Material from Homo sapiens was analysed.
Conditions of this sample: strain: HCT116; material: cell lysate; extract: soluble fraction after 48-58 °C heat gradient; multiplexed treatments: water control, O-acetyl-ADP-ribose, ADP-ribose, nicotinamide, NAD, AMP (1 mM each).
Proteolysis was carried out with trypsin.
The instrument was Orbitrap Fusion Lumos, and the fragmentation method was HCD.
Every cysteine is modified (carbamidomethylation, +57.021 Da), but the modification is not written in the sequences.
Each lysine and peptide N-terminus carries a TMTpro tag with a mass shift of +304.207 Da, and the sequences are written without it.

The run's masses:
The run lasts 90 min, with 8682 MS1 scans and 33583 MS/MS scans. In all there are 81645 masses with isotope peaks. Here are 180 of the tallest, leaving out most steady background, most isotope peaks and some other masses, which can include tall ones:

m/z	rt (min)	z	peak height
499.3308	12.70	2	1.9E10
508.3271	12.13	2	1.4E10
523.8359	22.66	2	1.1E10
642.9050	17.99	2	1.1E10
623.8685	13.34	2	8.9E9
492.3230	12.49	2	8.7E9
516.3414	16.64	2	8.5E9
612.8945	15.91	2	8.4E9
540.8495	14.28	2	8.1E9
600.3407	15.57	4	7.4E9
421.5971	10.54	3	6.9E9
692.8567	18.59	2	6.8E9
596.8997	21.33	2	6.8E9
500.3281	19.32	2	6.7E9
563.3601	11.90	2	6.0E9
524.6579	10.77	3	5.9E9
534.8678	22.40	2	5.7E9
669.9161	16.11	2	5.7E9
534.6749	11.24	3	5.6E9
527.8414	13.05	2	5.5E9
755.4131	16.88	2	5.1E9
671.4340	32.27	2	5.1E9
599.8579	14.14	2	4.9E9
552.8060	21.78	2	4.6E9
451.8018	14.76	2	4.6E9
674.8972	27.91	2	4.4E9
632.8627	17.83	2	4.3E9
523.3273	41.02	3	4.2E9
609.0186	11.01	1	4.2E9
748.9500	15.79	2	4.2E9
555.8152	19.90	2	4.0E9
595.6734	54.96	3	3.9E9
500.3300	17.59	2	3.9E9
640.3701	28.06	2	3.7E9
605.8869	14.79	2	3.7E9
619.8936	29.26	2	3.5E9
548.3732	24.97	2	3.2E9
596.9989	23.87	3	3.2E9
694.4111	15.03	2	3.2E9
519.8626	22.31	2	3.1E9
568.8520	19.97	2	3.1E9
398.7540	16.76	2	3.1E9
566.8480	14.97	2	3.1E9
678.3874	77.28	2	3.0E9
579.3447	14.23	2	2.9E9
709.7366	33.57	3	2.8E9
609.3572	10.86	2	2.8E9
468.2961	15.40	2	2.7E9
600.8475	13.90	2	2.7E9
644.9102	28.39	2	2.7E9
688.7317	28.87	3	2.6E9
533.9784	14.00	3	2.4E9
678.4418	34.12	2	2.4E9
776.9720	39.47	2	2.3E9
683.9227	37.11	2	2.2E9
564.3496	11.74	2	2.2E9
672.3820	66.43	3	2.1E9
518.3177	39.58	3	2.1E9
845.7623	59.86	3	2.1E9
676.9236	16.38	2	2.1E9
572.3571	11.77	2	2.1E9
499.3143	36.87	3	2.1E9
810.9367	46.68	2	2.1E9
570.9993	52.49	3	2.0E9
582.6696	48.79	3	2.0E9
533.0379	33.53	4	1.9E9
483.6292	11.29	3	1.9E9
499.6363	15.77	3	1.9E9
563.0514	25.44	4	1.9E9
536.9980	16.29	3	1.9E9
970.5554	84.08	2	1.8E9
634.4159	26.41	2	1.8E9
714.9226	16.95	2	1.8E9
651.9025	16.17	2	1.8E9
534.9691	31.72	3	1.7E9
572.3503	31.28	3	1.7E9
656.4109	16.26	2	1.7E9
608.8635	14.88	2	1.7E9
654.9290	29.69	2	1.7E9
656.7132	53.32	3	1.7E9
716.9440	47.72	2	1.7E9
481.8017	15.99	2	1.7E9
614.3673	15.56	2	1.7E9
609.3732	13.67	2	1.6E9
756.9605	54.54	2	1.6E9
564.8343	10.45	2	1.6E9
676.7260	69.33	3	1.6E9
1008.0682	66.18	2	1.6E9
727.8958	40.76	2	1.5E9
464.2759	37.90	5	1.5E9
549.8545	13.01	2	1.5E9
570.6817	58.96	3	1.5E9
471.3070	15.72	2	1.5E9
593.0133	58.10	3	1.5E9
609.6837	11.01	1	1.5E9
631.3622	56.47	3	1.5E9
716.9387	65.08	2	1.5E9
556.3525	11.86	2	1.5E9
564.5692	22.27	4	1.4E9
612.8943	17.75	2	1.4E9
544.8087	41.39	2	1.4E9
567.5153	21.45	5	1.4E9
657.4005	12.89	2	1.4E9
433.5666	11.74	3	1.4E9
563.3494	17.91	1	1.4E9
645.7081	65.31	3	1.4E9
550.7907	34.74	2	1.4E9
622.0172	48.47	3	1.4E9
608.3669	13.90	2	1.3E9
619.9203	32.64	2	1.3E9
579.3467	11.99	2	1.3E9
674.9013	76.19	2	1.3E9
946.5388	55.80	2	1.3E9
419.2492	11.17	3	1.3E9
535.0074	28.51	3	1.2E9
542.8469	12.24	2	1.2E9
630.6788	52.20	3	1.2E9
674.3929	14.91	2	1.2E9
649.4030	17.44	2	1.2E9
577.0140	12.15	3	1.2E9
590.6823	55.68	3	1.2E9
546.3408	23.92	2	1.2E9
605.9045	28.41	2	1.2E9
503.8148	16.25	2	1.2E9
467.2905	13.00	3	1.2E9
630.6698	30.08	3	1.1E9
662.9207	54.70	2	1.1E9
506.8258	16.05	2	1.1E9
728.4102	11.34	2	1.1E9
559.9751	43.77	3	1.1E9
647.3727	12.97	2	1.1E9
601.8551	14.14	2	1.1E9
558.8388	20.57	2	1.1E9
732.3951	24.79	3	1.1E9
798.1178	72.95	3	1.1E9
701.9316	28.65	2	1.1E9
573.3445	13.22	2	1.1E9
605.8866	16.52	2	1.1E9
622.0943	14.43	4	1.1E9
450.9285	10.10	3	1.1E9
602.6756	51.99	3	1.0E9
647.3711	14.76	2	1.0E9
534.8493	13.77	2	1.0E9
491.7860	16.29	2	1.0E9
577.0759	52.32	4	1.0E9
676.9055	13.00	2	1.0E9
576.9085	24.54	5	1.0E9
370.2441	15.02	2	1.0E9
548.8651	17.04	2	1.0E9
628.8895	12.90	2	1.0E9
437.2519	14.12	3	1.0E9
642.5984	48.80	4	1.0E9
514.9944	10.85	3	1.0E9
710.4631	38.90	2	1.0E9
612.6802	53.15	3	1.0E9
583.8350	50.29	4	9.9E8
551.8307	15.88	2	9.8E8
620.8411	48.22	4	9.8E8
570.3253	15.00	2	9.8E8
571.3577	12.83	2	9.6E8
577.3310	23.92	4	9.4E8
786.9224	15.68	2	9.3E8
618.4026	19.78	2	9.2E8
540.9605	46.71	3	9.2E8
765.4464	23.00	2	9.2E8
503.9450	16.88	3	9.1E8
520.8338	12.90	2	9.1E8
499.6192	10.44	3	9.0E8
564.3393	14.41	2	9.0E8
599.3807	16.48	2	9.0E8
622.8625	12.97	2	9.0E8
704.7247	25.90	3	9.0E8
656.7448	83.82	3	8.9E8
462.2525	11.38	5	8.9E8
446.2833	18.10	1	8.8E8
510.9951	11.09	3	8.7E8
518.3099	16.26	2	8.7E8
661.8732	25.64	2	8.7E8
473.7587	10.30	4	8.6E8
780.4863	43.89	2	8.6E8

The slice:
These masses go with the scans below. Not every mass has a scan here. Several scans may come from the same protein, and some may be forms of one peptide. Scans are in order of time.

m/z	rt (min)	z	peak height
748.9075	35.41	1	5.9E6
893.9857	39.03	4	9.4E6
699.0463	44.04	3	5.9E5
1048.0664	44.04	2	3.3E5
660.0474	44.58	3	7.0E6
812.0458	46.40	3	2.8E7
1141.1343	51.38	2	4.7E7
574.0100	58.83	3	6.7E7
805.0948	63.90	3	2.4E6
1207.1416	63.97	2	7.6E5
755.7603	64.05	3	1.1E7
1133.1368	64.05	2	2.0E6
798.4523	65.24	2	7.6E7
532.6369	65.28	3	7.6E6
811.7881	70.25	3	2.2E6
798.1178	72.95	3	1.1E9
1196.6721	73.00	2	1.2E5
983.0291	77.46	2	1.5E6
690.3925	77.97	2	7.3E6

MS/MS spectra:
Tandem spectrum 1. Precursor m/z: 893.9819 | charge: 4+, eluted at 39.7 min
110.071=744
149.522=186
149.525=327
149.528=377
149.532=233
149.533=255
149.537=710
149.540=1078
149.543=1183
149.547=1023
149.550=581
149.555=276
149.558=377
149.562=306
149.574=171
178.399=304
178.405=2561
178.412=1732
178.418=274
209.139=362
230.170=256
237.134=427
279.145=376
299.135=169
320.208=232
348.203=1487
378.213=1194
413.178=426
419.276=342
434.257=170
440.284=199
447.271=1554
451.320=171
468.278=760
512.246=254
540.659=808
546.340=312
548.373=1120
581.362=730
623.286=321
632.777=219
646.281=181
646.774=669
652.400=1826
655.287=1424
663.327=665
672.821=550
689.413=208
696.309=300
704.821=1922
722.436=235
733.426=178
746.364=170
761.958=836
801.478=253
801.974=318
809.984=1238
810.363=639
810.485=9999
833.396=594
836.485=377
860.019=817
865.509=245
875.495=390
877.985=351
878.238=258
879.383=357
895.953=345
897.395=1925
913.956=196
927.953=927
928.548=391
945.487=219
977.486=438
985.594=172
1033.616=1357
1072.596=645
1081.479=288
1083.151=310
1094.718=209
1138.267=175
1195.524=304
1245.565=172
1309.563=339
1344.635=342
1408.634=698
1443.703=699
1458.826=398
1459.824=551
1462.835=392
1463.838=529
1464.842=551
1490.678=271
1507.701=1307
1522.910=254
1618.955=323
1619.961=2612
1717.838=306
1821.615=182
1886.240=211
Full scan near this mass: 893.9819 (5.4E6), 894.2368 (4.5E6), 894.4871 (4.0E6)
Rank 1: ENDM[+15.9949]SPSNNVVPIHVPPTTENKPK
Estimated confidence: 99%
Assignments: 451.320 is y1 | 548.373 is y2 | 1094.718 is y4 | 1522.910 is y8 | 761.958 is y8²⁺ | 1619.961 is y9 | 810.485 is y9²⁺ | 540.659 is y9³⁺ | 860.019 is y10²⁺ | 928.548 is y11²⁺ | 1033.616 is y13²⁺ | 689.413 is y13³⁺ | 1083.151 is y14²⁺ | 722.436 is y14³⁺ | 434.257 is b1 | 663.327 is b3 | 810.363 is b4 | 897.395 is b5 | 1081.479 is b7 | 1195.524 is b8 | 1309.563 is b9 | 1408.634 is b10 | 1507.701 is b11 | 1717.838 is b13 | 927.953 is b14²⁺ | 977.486 is b15²⁺ | 801.478 is y9-H2O²⁺ | 801.974 is y9-NH3²⁺ | 746.364 is b4-CH4SO | 833.396 is b5-CH4SO | 879.383 is b5-H2O | 1245.565 is b9-CH4SO | 1344.635 is b10-CH4SO | 1443.703 is b11-CH4SO | 1490.678 is b11-NH3 | 877.985 is precursor-CH4SO⁴⁺ | 209.139 is HV-CO internal | 237.134 is HV internal | 299.135 is PSN internal | 348.203 is PIH internal | 413.178 is PSNN internal | 447.271 is VPIH internal | 512.246 is PSNNV internal | 110.071 is imm(H) | 878.238 is precursor-CH4SO⁴⁺ 13C

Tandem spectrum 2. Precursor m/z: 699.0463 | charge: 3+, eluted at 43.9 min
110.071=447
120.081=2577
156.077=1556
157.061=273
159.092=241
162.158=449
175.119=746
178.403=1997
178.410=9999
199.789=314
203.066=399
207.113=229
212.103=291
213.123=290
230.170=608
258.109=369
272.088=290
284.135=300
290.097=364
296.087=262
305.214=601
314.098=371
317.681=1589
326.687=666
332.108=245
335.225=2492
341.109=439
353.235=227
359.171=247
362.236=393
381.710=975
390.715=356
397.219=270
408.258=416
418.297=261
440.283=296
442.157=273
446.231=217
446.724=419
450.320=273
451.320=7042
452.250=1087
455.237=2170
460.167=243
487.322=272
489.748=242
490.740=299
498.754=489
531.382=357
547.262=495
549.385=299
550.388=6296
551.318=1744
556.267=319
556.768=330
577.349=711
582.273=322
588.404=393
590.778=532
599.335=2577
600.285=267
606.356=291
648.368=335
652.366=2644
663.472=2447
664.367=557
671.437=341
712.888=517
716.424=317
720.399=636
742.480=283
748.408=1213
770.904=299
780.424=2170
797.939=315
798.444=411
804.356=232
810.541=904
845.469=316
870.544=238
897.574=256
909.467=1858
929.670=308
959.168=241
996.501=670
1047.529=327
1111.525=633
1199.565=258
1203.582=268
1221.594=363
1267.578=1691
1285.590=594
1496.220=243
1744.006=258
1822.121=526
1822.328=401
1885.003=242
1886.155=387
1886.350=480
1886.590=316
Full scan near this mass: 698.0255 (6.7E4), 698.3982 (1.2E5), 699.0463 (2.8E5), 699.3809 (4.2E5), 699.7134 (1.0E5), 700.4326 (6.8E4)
Rank 1: M[+15.9949]VTQESDSSFLVK
Estimated confidence: 99%
Assignments: 451.320 is y1 | 550.388 is y2 | 663.472 is y3 | 810.541 is y4 | 897.574 is y5 | 452.250 is b1 | 551.318 is b2 | 652.366 is b3 | 780.424 is b4 | 909.467 is b5 | 996.501 is b6 | 1111.525 is b7 | 1285.590 is b9 | 440.283 is y5-H2O²⁺ | 487.322 is b2-CH4SO | 716.424 is b4-CH4SO | 845.469 is b5-CH4SO | 1047.529 is b7-CH4SO | 1221.594 is b9-CH4SO | 1267.578 is b9-H2O | 272.088 is SDS-H2O internal | 290.097 is SDS internal | 314.098 is ESD-H2O internal | 332.108 is ESD internal | 460.167 is QESD internal | 120.081 is imm(F) | 305.214 is whole tag

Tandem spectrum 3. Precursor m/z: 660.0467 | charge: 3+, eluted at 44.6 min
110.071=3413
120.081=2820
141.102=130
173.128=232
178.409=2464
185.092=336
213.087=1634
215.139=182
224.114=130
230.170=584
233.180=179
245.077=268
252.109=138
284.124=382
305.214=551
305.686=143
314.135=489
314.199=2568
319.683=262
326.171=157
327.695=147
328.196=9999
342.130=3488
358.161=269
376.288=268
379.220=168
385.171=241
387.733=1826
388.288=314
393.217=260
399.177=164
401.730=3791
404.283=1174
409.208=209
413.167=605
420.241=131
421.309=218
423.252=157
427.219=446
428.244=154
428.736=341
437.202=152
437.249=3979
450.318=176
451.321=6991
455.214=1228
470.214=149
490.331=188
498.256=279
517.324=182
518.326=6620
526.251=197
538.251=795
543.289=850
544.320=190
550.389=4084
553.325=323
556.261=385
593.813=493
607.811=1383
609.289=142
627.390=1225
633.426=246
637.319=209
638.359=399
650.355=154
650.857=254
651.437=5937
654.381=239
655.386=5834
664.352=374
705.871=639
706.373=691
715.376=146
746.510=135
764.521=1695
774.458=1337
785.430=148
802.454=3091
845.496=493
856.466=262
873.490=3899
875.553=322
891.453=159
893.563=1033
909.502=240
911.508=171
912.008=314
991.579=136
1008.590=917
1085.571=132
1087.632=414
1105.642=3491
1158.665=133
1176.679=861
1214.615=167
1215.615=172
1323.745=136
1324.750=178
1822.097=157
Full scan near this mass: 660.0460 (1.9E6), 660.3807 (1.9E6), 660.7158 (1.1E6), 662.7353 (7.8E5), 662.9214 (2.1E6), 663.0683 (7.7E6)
Rank 1: VNHFAPDELTVK
Estimated confidence: 99%
Assignments: 451.321 is y1 | 550.389 is y2 | 651.437 is y3 | 764.521 is y4 | 893.563 is y5 | 1008.590 is y6 | 1105.642 is y7 | 553.325 is y7²⁺ | 1176.679 is y8 | 1323.745 is y9 | 404.283 is b1 | 518.326 is b2 | 655.386 is b3 | 328.196 is b3²⁺ | 802.454 is b4 | 401.730 is b4²⁺ | 873.490 is b5 | 437.249 is b5²⁺ | 1085.571 is b7 | 543.289 is b7²⁺ | 1214.615 is b8 | 607.811 is b8²⁺ | 664.352 is b9²⁺ | 633.426 is y3-H2O | 746.510 is y4-H2O | 875.553 is y5-H2O | 1087.632 is y7-H2O | 544.320 is y7-H2O²⁺ | 1158.665 is y8-H2O | 638.359 is b3-NH3 | 319.683 is b3-NH3²⁺ | 785.430 is b4-NH3 | 393.217 is b4-NH3²⁺ | 856.466 is b5-NH3 | 428.244 is b5-H2O²⁺ | 428.736 is b5-NH3²⁺ | 705.871 is b10-H2O²⁺ | 376.288 is a1 | 490.331 is a2 | 627.390 is a3 | 774.458 is a4 | 845.496 is a5 | 185.092 is PD-CO internal | 213.087 is PD internal | 215.139 is LT internal | 224.114 is NH-CO internal | 245.077 is DE internal | 252.109 is NH internal | 284.124 is APD internal | 342.130 is PDE internal | 358.161 is DEL internal | 399.177 is NHF internal | 413.167 is APDE internal | 455.214 is PDEL internal | 470.214 is NHFA internal | 556.261 is PDELT internal | 110.071 is imm(H) | 120.081 is imm(F) | 305.214 is whole tag | 706.373 is b10-H2O²⁺ 13C | 1215.615 is b8 13C | 1324.750 is y9 13C

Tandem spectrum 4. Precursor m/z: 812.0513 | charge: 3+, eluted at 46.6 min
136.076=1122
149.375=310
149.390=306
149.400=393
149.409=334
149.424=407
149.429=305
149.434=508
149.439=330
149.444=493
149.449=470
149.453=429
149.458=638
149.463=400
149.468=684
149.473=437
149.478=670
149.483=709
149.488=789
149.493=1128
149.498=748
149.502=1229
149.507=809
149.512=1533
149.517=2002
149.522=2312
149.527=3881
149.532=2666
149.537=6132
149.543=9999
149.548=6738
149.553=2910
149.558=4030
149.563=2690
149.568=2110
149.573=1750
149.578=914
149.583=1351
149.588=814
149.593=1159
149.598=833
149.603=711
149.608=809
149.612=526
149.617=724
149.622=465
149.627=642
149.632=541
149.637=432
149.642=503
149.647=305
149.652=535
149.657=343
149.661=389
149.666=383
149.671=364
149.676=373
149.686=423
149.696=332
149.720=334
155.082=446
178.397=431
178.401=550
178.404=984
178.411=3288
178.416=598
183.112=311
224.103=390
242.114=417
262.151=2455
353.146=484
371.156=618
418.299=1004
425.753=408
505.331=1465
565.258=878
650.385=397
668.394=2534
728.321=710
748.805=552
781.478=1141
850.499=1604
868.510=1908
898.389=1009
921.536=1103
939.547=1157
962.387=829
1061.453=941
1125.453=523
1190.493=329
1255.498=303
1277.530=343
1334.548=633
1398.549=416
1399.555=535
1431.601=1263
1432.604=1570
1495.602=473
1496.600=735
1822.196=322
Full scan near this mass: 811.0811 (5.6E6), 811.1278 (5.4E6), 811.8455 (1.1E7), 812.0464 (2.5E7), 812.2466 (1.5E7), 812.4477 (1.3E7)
Rank 1: LSYLSAPGSEYSM[+15.9949]YSTDSR
Estimated confidence: 99%
Assignments: 262.151 is y2 | 565.258 is y5 | 728.321 is y6 | 962.387 is y8 | 1125.453 is y9 | 1398.549 is y12 | 1495.602 is y13 | 418.299 is b1 | 505.331 is b2 | 668.394 is b3 | 781.478 is b4 | 868.510 is b5 | 939.547 is b6 | 898.389 is y8-CH4SO | 1061.453 is y9-CH4SO | 1190.493 is y10-CH4SO | 1277.530 is y11-CH4SO | 1334.548 is y12-CH4SO | 1431.601 is y13-CH4SO | 650.385 is b3-H2O | 850.499 is b5-H2O | 921.536 is b6-H2O | 136.076 is imm(Y) | 1399.555 is y12 13C | 1432.604 is y13-CH4SO 13C | 1496.600 is y13 13C

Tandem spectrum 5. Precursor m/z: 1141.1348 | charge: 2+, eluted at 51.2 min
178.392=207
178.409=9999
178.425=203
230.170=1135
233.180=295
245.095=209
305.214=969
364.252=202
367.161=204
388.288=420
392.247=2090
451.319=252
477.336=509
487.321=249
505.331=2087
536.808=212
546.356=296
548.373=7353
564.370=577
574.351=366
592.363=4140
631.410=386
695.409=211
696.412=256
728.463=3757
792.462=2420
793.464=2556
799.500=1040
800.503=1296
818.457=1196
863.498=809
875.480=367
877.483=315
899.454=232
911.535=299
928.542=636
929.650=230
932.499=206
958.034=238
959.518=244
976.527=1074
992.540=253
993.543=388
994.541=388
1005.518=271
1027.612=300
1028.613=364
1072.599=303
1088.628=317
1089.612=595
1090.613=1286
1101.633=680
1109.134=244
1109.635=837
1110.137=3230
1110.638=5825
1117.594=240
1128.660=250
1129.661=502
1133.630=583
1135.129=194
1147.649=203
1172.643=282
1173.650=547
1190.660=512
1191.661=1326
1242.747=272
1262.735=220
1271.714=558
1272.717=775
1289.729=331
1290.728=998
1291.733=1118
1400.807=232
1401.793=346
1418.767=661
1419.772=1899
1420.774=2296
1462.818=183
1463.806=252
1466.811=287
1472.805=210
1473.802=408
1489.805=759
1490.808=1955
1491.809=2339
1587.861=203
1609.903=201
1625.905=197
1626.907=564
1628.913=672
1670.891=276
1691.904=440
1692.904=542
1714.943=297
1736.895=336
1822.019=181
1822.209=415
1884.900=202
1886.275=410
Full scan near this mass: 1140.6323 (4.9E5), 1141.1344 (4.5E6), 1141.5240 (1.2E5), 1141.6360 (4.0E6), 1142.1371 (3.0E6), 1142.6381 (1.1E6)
Rank 1: SLSPEGTLTVEAPM[+15.9949]PK
Estimated confidence: 99%
Assignments: 451.319 is y1 | 548.373 is y2 | 695.409 is y3 | 792.462 is y4 | 863.498 is y5 | 992.540 is y6 | 1463.806 is y11 | 392.247 is b1 | 505.331 is b2 | 592.363 is b3 | 818.457 is b5 | 875.480 is b6 | 976.527 is b7 | 1089.612 is b8 | 1190.660 is b9 | 1289.729 is b10 | 1418.767 is b11 | 1489.805 is b12 | 631.410 is y3-CH4SO | 728.463 is y4-CH4SO | 799.500 is y5-CH4SO | 928.542 is y6-CH4SO | 1027.612 is y7-CH4SO | 1128.660 is y8-CH4SO | 1625.905 is y13-CH4SO | 487.321 is b2-H2O | 574.351 is b3-H2O | 1172.643 is b9-H2O | 1271.714 is b10-H2O | 364.252 is a1 | 477.336 is a2 | 564.370 is a3 | 1109.134 is precursor-CH4SO²⁺ | 305.214 is whole tag | 1028.613 is y7-CH4SO 13C | 1272.717 is b10-H2O 13C

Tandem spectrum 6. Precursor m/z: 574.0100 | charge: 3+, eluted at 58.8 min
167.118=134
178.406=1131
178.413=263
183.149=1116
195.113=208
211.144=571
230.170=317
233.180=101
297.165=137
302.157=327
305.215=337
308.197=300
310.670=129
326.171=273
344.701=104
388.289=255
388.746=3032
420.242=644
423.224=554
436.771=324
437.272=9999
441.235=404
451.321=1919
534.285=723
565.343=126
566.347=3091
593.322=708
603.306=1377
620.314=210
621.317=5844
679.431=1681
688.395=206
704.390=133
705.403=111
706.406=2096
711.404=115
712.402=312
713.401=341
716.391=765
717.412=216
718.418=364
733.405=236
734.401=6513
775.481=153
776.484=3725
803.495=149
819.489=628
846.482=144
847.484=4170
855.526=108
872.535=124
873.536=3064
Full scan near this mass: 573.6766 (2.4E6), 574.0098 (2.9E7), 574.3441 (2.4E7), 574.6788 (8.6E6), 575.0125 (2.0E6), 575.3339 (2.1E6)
Rank 1: DNSILPPLDK
Estimated confidence: 99%
Assignments: 451.321 is y1 | 566.347 is y2 | 679.431 is y3 | 776.484 is y4 | 388.746 is y4²⁺ | 873.536 is y5 | 437.272 is y5²⁺ | 420.242 is b1 | 534.285 is b2 | 621.317 is b3 | 734.401 is b4 | 847.484 is b5 | 855.526 is y5-H2O | 603.306 is b3-H2O | 716.391 is b4-H2O | 593.322 is a3 | 706.406 is a4 | 819.489 is a5 | 167.118 is PP-CO internal | 183.149 is LP-CO internal | 195.113 is PP internal | 211.144 is LP internal | 308.197 is LPP internal | 326.171 is PLD internal | 423.224 is PPLD internal | 305.215 is whole tag

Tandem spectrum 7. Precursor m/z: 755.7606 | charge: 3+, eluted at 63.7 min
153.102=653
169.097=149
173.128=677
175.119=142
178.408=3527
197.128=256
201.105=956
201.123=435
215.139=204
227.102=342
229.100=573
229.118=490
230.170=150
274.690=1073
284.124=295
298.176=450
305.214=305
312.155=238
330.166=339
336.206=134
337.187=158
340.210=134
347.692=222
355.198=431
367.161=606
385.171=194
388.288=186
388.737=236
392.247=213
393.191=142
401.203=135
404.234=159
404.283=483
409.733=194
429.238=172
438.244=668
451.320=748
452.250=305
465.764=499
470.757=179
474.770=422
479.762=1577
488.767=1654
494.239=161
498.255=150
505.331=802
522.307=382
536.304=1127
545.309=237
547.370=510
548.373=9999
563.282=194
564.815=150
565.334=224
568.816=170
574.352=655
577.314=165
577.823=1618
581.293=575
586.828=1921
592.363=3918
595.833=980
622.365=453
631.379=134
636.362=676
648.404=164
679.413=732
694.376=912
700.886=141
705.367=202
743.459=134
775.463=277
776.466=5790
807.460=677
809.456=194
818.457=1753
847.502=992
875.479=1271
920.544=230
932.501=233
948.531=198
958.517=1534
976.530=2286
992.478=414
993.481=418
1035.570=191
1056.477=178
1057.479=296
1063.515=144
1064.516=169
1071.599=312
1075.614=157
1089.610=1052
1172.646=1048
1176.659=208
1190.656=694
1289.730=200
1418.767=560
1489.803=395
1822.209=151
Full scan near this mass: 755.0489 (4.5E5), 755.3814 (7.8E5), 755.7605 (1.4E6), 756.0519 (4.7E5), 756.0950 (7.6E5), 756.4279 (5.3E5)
Against scan 5, this peptide measures about 16.00 Da lighter. The peaks in common include that scan's b7, b8, b9, b10, b11, b12, y1 and y2. Moved by the same mass: that scan's y3 to 679.413, y4 to 776.466, y5 to 847.502.
Rank 1: SLSPEGTLTVEAPMPK
Estimated confidence: 99%
Assignments: 451.320 is y1 | 548.373 is y2 | 274.690 is y2²⁺ | 679.413 is y3 | 340.210 is y3²⁺ | 776.466 is y4 | 388.737 is y4²⁺ | 847.502 is y5 | 1075.614 is y7 | 1176.659 is y8 | 392.247 is b1 | 505.331 is b2 | 592.363 is b3 | 818.457 is b5 | 875.479 is b6 | 976.530 is b7 | 1089.610 is b8 | 1190.656 is b9 | 1289.730 is b10 | 1418.767 is b11 | 1489.803 is b12 | 574.352 is b3-H2O | 958.517 is b7-H2O | 1071.599 is b8-H2O | 1172.646 is b9-H2O | 948.531 is a7 | 169.097 is AP internal | 173.128 is LS-CO internal | 197.128 is TL-H2O internal | 201.105 is PM-CO internal | 201.123 is LS internal | 215.139 is TL internal | 227.102 is PE internal | 229.100 is PM internal | 229.118 is VE internal | 284.124 is PEG internal | 298.176 is LSP internal | 312.155 is TVE-H2O internal | 330.166 is TVE internal | 385.171 is PEGT internal | 401.203 is EGTL internal | 498.255 is PEGTL internal | 305.214 is whole tag

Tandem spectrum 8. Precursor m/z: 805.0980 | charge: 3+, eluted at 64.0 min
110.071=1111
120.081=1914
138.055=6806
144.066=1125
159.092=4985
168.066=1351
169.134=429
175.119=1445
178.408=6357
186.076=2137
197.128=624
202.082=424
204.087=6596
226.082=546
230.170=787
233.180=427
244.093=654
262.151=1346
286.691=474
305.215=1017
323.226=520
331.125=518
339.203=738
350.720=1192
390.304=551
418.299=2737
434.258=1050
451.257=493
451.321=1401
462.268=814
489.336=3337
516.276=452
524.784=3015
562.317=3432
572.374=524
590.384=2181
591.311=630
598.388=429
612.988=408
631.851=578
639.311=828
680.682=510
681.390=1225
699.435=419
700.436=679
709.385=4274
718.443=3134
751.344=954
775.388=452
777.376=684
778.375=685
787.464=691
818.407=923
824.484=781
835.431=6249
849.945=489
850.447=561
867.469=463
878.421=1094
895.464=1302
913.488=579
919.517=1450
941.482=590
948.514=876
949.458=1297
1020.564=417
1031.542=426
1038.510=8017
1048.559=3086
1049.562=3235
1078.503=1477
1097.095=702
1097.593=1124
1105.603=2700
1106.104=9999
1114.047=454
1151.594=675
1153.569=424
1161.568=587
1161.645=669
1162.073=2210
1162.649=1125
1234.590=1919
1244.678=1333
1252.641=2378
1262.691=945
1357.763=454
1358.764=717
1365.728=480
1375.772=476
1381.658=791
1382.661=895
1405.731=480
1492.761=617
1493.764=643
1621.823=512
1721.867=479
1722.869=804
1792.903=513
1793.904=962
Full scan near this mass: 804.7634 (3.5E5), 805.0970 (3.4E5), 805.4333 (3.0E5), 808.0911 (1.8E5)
Rank 1: LATQSNEITIPVTFESR, carrying O-linked sugar of composition HexNAc1 (+203.079 Da) at an undetermined site
Estimated confidence: 90%
Assignments: 175.119 is y1 | 262.151 is y2 | 639.311 is y5 | 835.431 is y7 | 948.514 is y8 | 1049.562 is y9 | 1162.649 is y10 | 1405.731 is y12 | 1492.761 is y13 | 1721.867 is y15 | 1792.903 is y16 | 418.299 is b1 | 489.336 is b2 | 590.384 is b3 | 718.443 is b4 | 919.517 is b6 | 1048.559 is b7 | 1161.645 is b8 | 1262.691 is b9 | 1375.772 is b10 | 818.407 is y7-NH3 | 516.276 is y9-H2O²⁺ | 572.374 is b3-H2O | 700.436 is b4-H2O | 787.464 is b5-H2O | 1031.542 is b7-NH3 | 1244.678 is b9-H2O | 1357.763 is b10-H2O | 390.304 is a1 | 1020.564 is a7 | 138.055 is HexNAc fragment oxonium | 144.066 is HexNAc fragment oxonium | 168.066 is HexNAc-2H2O oxonium | 186.076 is HexNAc-H2O oxonium | 204.087 is HexNAc oxonium | 1105.603 is Y0²⁺ | 169.134 is PV-CO internal | 197.128 is PV internal | 202.082 is SN internal | 226.082 is NE-H2O internal | 244.093 is NE internal | 331.125 is SNE internal | 120.081 is imm(F) | 305.215 is whole tag | 1358.764 is b10-H2O 13C | 1493.764 is y13 13C | 1722.869 is y15 13C | 1793.904 is y16 13C

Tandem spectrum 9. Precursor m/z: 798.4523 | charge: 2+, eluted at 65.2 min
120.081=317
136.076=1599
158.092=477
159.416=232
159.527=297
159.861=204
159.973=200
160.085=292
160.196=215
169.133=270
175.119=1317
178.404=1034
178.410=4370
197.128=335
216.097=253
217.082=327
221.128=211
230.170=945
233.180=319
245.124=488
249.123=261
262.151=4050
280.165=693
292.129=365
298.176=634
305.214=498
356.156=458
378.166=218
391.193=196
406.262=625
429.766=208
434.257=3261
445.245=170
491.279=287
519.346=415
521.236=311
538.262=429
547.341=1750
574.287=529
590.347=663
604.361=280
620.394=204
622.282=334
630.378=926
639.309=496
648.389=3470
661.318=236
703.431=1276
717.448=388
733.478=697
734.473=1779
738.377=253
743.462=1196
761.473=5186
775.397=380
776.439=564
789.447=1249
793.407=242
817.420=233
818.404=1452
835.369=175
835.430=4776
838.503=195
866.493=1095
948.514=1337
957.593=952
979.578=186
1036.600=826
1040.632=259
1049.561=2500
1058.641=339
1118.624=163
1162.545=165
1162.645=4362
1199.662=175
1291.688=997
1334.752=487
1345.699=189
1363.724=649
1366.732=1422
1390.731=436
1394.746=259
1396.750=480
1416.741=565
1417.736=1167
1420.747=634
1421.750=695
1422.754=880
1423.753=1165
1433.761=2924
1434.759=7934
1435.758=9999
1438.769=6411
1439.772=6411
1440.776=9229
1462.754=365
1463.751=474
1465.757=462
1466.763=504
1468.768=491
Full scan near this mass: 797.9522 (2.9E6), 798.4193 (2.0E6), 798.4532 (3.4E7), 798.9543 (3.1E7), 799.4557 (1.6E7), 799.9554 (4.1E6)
Rank 1: EITIPVTFESR
Estimated confidence: 99%
Assignments: 175.119 is y1 | 262.151 is y2 | 391.193 is y3 | 538.262 is y4 | 639.309 is y5 | 738.377 is y6 | 835.430 is y7 | 948.514 is y8 | 1049.561 is y9 | 1162.645 is y10 | 434.257 is b1 | 547.341 is b2 | 648.389 is b3 | 761.473 is b4 | 957.593 is b6 | 1058.641 is b7 | 1334.752 is b9 | 158.092 is y1-NH3 | 245.124 is y2-NH3 | 521.236 is y4-NH3 | 622.282 is y5-NH3 | 817.420 is y7-H2O | 818.404 is y7-NH3 | 630.378 is b3-H2O | 743.462 is b4-H2O | 1040.632 is b7-H2O | 406.262 is a1 | 519.346 is a2 | 620.394 is a3 | 733.478 is a4 | 789.447 is precursor-H2O²⁺ | 280.165 is PVT-H2O internal | 298.176 is PVT internal | 378.166 is TFE internal | 445.245 is PVTF internal | 574.287 is PVTFE internal | 661.318 is PVTFES internal | 120.081 is imm(F) | 305.214 is whole tag

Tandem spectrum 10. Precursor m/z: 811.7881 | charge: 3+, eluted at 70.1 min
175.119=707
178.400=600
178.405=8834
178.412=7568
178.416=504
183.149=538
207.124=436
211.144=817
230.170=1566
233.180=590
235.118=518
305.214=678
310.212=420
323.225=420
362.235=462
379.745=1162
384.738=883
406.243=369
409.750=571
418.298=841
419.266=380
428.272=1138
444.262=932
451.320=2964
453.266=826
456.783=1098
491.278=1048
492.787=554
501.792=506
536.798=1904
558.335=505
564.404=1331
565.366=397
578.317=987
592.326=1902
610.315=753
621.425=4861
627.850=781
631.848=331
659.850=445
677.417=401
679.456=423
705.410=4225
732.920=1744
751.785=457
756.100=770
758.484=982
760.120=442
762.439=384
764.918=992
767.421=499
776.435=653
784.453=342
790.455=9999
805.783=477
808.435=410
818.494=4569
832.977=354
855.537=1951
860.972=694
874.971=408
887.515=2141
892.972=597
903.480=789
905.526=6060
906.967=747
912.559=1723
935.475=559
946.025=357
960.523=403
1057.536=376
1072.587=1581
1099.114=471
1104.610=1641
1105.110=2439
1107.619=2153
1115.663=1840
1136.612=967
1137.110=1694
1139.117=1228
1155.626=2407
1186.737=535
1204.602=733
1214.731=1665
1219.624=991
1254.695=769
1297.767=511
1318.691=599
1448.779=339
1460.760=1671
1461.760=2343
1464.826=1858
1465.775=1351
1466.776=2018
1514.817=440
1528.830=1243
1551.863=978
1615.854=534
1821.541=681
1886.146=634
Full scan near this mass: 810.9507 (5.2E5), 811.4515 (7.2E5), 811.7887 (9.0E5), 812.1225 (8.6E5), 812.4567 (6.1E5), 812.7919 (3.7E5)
Rank 1: GETLLSPLVM[+15.9949]CGPHGLK
Estimated confidence: 99%
Assignments: 451.320 is y1 | 564.404 is y2 | 621.425 is y3 | 758.484 is y4 | 379.745 is y4²⁺ | 855.537 is y5 | 428.272 is y5²⁺ | 912.559 is y6 | 456.783 is y6²⁺ | 1072.587 is y7 | 536.798 is y7²⁺ | 1219.624 is y8 | 610.315 is y8²⁺ | 1318.691 is y9 | 659.850 is y9²⁺ | 1528.830 is y11 | 764.918 is y11²⁺ | 1615.854 is y12 | 808.435 is y12²⁺ | 362.235 is b1 | 491.278 is b2 | 592.326 is b3 | 705.410 is b4 | 818.494 is b5 | 905.526 is b6 | 1115.663 is b8 | 1214.731 is b9 | 906.967 is b14²⁺ | 935.475 is b15²⁺ | 1155.626 is y8-CH4SO | 578.317 is y8-CH4SO²⁺ | 1254.695 is y9-CH4SO | 627.850 is y9-CH4SO²⁺ | 1464.826 is y11-CH4SO | 732.920 is y11-CH4SO²⁺ | 1551.863 is y12-CH4SO | 776.435 is y12-CH4SO²⁺ | 887.515 is b6-H2O | 1297.767 is b10-CH4SO | 1514.817 is b12-CH4SO | 677.417 is a4 | 1186.737 is a9 | 790.455 is precursor-CH4SO³⁺ | 805.783 is precursor-H2O³⁺ | 310.212 is PLV internal | 305.214 is whole tag

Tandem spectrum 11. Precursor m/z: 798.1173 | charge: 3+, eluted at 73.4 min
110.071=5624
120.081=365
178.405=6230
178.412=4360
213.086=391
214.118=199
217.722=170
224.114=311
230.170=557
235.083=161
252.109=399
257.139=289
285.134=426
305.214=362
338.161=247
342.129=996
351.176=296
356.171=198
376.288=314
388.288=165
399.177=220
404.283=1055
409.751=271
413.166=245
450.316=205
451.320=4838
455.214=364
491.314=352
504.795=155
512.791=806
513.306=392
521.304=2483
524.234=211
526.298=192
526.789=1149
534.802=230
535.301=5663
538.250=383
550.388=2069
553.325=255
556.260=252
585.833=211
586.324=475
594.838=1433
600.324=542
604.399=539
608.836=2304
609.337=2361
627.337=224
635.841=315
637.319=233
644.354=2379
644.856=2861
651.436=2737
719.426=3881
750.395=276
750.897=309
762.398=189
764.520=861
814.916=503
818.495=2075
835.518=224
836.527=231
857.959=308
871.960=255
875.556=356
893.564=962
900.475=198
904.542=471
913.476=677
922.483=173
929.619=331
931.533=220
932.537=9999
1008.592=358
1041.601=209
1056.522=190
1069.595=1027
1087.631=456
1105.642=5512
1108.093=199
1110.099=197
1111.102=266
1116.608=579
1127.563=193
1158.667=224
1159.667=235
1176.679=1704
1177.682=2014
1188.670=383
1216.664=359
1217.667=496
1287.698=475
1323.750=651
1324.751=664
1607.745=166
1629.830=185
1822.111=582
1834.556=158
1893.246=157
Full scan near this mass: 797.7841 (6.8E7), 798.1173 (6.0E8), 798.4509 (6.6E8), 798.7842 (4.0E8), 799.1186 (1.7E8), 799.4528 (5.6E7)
Against scan 3, this peptide measures about 414.21 Da heavier. The peaks in common include scan 3's y3, y4, y5, y6, y7, y7²⁺, y8 and y9. Shifted by that mass, divided by the ion's charge: scan 3's b2 to 932.537 (b6 here), b3 to 1069.595 (b7 here), b3²⁺ to 535.301 (b7²⁺ here), b4 to 1216.664 (b8 here), b4²⁺ to 608.836 (b8²⁺ here).
Rank 1: VSLDVNHFAPDELTVK
Estimated confidence: 99%
Assignments: 451.320 is y1 | 550.388 is y2 | 651.436 is y3 | 764.520 is y4 | 893.564 is y5 | 1008.592 is y6 | 504.795 is y6²⁺ | 1105.642 is y7 | 553.325 is y7²⁺ | 1176.679 is y8 | 1323.750 is y9 | 404.283 is b1 | 491.314 is b2 | 604.399 is b3 | 719.426 is b4 | 818.495 is b5 | 932.537 is b6 | 1069.595 is b7 | 535.301 is b7²⁺ | 1216.664 is b8 | 608.836 is b8²⁺ | 1287.698 is b9 | 644.354 is b9²⁺ | 750.395 is b11²⁺ | 814.916 is b12²⁺ | 875.556 is y5-H2O | 1087.631 is y7-H2O | 1158.667 is y8-H2O | 526.298 is b7-H2O²⁺ | 526.789 is b7-NH3²⁺ | 600.324 is b8-NH3²⁺ | 635.841 is b9-NH3²⁺ | 913.476 is b14-NH3²⁺ | 376.288 is a1 | 904.542 is a6 | 1041.601 is a7 | 1188.670 is a8 | 213.086 is PD internal | 214.118 is VN internal | 224.114 is NH-CO internal | 252.109 is NH internal | 257.139 is HF-CO internal | 285.134 is HF internal | 342.129 is PDE internal | 351.176 is VNH internal | 356.171 is HFA internal | 399.177 is NHF internal | 413.166 is APDE internal | 455.214 is PDEL internal | 556.260 is PDELT internal | 110.071 is imm(H) | 120.081 is imm(F) | 305.214 is whole tag | 609.337 is b8²⁺ 13C | 644.856 is b9²⁺ 13C | 750.897 is b11²⁺ 13C | 1159.667 is y8-H2O 13C | 1177.682 is y8 13C | 1217.667 is b8 13C | 1324.751 is y9 13C

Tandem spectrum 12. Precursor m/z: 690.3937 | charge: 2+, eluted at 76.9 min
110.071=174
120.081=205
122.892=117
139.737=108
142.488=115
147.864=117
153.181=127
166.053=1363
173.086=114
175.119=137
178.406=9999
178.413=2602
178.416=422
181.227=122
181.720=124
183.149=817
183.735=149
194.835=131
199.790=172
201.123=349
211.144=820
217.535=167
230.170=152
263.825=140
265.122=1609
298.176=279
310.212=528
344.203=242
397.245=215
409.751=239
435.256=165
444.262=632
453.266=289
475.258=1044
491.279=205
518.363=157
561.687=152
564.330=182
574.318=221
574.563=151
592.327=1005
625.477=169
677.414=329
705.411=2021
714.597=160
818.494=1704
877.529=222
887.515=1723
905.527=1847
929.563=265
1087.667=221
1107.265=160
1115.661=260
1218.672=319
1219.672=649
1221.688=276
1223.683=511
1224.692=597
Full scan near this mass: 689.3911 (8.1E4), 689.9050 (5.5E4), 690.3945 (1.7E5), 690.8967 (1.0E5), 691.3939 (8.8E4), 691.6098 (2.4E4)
Compared with scan 10, this peptide measures about 1053.57 Da lighter. Shared peaks include that scan's b2, b3, b4, b5, b6 and b8. Moved by the same mass: scan 10's y8 to 166.053 (y1 here), y9 to 265.122 (y2 here), y11 to 475.258 (y4 here).
Rank 1: GETLLSPLVM[+15.9949]
Estimated confidence: 99%
Assignments: 166.053 is y1 | 265.122 is y2 | 475.258 is y4 | 491.279 is b2 | 592.327 is b3 | 705.411 is b4 | 818.494 is b5 | 905.527 is b6 | 1115.661 is b8 | 201.123 is y2-CH4SO | 574.318 is b3-H2O | 887.515 is b6-H2O | 564.330 is a3 | 677.414 is a4 | 877.529 is a6 | 1087.667 is a8 | 298.176 is LSP internal | 310.212 is PLV internal | 397.245 is SPLV internal

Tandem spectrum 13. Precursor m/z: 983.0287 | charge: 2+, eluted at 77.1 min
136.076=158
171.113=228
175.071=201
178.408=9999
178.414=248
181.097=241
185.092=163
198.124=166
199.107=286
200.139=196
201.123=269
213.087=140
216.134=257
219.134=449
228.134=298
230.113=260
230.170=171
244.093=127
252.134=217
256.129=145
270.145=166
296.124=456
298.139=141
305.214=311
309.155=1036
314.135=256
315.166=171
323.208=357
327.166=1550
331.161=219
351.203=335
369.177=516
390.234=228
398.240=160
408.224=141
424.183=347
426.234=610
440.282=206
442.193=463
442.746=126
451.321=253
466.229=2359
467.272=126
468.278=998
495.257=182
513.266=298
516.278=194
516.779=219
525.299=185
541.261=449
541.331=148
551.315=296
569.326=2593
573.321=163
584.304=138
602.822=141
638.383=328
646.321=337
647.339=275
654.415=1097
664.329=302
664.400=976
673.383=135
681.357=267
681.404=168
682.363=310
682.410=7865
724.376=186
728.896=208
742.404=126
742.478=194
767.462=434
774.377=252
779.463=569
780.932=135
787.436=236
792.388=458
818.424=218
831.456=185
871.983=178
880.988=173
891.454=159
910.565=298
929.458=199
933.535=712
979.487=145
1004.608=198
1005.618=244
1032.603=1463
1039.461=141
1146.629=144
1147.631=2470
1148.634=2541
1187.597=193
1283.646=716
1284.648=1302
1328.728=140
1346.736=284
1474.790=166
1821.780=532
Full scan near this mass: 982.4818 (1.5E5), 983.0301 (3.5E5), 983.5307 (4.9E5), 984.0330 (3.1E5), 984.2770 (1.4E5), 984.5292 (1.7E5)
Rank 1: YTLPPGVDPTQVSSSL
Estimated confidence: 99%
Assignments: 219.134 is y2 | 818.424 is y8 | 1283.646 is y13 | 468.278 is b1 | 569.326 is b2 | 682.410 is b3 | 779.463 is b4 | 933.535 is b6 | 1032.603 is b7 | 1147.631 is b8 | 201.123 is y2-H2O | 551.315 is b2-H2O | 664.400 is b3-H2O | 440.282 is a1 | 541.331 is a2 | 654.415 is a3 | 1004.608 is a7 | 252.134 is PPG internal | 296.124 is DPT-H2O internal | 309.155 is PTQ-H2O internal | 314.135 is DPT internal | 315.166 is QVS internal | 327.166 is PTQ internal | 351.203 is PPGV internal | 369.177 is PGVD internal | 426.234 is PTQV internal | 442.193 is DPTQ internal | 466.229 is PPGVD internal | 513.266 is PTQVS internal | 136.076 is imm(Y) | 305.214 is whole tag | 1005.618 is a7 13C | 1148.634 is b8 13C

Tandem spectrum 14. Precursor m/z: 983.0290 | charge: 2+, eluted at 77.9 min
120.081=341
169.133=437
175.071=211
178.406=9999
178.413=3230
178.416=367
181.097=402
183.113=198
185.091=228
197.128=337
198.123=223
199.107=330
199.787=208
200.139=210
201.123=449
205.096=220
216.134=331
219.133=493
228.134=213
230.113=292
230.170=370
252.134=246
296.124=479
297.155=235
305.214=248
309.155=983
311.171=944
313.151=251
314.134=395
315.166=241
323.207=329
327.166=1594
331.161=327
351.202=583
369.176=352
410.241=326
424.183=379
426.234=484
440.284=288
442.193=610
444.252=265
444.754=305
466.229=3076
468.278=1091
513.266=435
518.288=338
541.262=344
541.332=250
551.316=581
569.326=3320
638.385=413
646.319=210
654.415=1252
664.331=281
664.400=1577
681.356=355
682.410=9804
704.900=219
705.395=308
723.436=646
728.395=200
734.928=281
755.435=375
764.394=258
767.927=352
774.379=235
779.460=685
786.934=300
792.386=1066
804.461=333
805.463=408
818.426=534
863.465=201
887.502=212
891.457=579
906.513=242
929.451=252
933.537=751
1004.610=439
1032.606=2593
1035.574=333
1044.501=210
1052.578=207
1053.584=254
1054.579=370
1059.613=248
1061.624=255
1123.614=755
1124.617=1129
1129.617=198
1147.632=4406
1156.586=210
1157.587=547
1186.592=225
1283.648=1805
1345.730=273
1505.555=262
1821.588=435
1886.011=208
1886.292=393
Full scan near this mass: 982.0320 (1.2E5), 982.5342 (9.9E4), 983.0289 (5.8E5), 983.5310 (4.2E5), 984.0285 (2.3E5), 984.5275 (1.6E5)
The same precursor as scan 13. Shared peaks include that scan's b3, b4, b6, b7, b8, y2, y8 and y13.
Rank 1: YTLPPGVDPTQVSSSL
Estimated confidence: 99%
Assignments: 219.133 is y2 | 818.426 is y8 | 1186.592 is y12 | 1283.648 is y13 | 468.278 is b1 | 569.326 is b2 | 682.410 is b3 | 779.460 is b4 | 933.537 is b6 | 1032.606 is b7 | 1147.632 is b8 | 1345.730 is b10 | 201.123 is y2-H2O | 551.316 is b2-H2O | 664.400 is b3-H2O | 1129.617 is b8-H2O | 440.284 is a1 | 541.332 is a2 | 654.415 is a3 | 1004.610 is a7 | 252.134 is PPG internal | 296.124 is DPT-H2O internal | 297.155 is QVS-H2O internal | 309.155 is PTQ-H2O internal | 314.134 is DPT internal | 315.166 is QVS internal | 327.166 is PTQ internal | 351.202 is PPGV internal | 369.176 is PGVD internal | 426.234 is PTQV internal | 442.193 is DPTQ internal | 466.229 is PPGVD internal | 513.266 is PTQVS internal | 305.214 is whole tag

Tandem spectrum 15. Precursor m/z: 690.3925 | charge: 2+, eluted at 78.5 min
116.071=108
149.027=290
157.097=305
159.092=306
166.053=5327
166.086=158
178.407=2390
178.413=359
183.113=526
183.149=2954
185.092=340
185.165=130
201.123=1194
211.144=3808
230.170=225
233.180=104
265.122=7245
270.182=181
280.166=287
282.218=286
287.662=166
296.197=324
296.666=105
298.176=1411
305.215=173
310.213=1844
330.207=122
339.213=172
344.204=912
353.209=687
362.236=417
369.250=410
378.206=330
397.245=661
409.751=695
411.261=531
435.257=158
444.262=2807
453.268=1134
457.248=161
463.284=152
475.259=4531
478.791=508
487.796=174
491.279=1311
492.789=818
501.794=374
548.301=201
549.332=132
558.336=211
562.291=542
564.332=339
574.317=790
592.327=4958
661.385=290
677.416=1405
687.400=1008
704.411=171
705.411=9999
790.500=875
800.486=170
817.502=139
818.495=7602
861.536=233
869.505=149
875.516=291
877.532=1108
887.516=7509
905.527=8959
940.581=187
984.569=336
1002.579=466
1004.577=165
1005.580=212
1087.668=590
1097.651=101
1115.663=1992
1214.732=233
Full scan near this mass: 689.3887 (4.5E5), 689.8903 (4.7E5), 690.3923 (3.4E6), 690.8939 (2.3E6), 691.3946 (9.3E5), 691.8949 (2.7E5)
The same precursor as scan 12, but 2 min later. Shared peaks include scan 12's b3, b4, b5, b6, b8, y1, y2 and y4.
Rank 1: GETLLSPLVM[+15.9949]
Estimated confidence: 99%
Assignments: 166.053 is y1 | 265.122 is y2 | 378.206 is y3 | 475.259 is y4 | 562.291 is y5 | 362.236 is b1 | 491.279 is b2 | 592.327 is b3 | 705.411 is b4 | 818.495 is b5 | 905.527 is b6 | 1002.579 is b7 | 1115.663 is b8 | 1214.732 is b9 | 201.123 is y2-CH4SO | 411.261 is y4-CH4SO | 457.248 is y4-H2O | 574.317 is b3-H2O | 687.400 is b4-H2O | 800.486 is b5-H2O | 887.516 is b6-H2O | 984.569 is b7-H2O | 1097.651 is b8-H2O | 463.284 is a2 | 564.332 is a3 | 677.416 is a4 | 790.500 is a5 | 877.532 is a6 | 1087.668 is a8 | 157.097 is SP-CO internal | 183.149 is PL-CO internal | 185.092 is SP internal | 211.144 is PL internal | 280.166 is LSP-H2O internal | 298.176 is LSP internal | 310.213 is PLV internal | 397.245 is SPLV internal | 305.215 is whole tag

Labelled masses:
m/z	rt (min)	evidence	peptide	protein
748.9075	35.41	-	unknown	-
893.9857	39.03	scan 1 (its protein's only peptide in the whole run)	ENDM[+15.9949]SPSNNVVPIHVPPTTENKPK	RAB11A (rests on one peptide)
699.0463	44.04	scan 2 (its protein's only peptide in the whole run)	M[+15.9949]VTQESDSSFLVK	ADISSP (rests on one peptide)
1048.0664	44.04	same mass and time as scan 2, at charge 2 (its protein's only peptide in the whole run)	M[+15.9949]VTQESDSSFLVK	ADISSP (rests on one peptide)
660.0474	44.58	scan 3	VNHFAPDELTVK	HSPB1
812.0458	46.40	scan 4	LSYLSAPGSEYSM[+15.9949]YSTDSR	TJP1
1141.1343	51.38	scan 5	SLSPEGTLTVEAPM[+15.9949]PK	HSPB1
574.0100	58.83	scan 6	DNSILPPLDK	TJP1
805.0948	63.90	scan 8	LATQSNEITIPVTFESR and O-linked sugar of composition HexNAc1 (+203.079 Da), position not fixed by the fragments	HSPB1
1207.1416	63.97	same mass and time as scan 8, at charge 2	LATQSNEITIPVTFESR with O-linked sugar of composition HexNAc1 (+203.079 Da) (unlocalised)	HSPB1
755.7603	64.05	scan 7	SLSPEGTLTVEAPMPK	HSPB1
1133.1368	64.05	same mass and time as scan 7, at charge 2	SLSPEGTLTVEAPMPK	HSPB1
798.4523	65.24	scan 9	EITIPVTFESR	HSPB1
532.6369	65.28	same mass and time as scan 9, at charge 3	EITIPVTFESR	HSPB1
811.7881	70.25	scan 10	GETLLSPLVM[+15.9949]CGPHGLK	TJP1
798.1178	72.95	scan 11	VSLDVNHFAPDELTVK	HSPB1
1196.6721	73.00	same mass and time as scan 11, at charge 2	VSLDVNHFAPDELTVK	HSPB1
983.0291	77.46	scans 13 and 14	YTLPPGVDPTQVSSSL	HSPB1
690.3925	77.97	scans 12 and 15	GETLLSPLVM[+15.9949]	TJP1

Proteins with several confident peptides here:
- Scans 3, 5, 7, 8, 9, 11, 13 and 14: 6 peptides of Heat shock protein beta-1 (HSPB1, P04792). These scans cover residues 97-112 and 142-188 of its 205 residues.
- Scans 4, 6, 10, 12 and 15: 4 peptides of Tight junction protein 1 (TJP1, Q07157). These scans cover residues 820-838, 1678-1687 and 1690-1706 of its 1748 residues.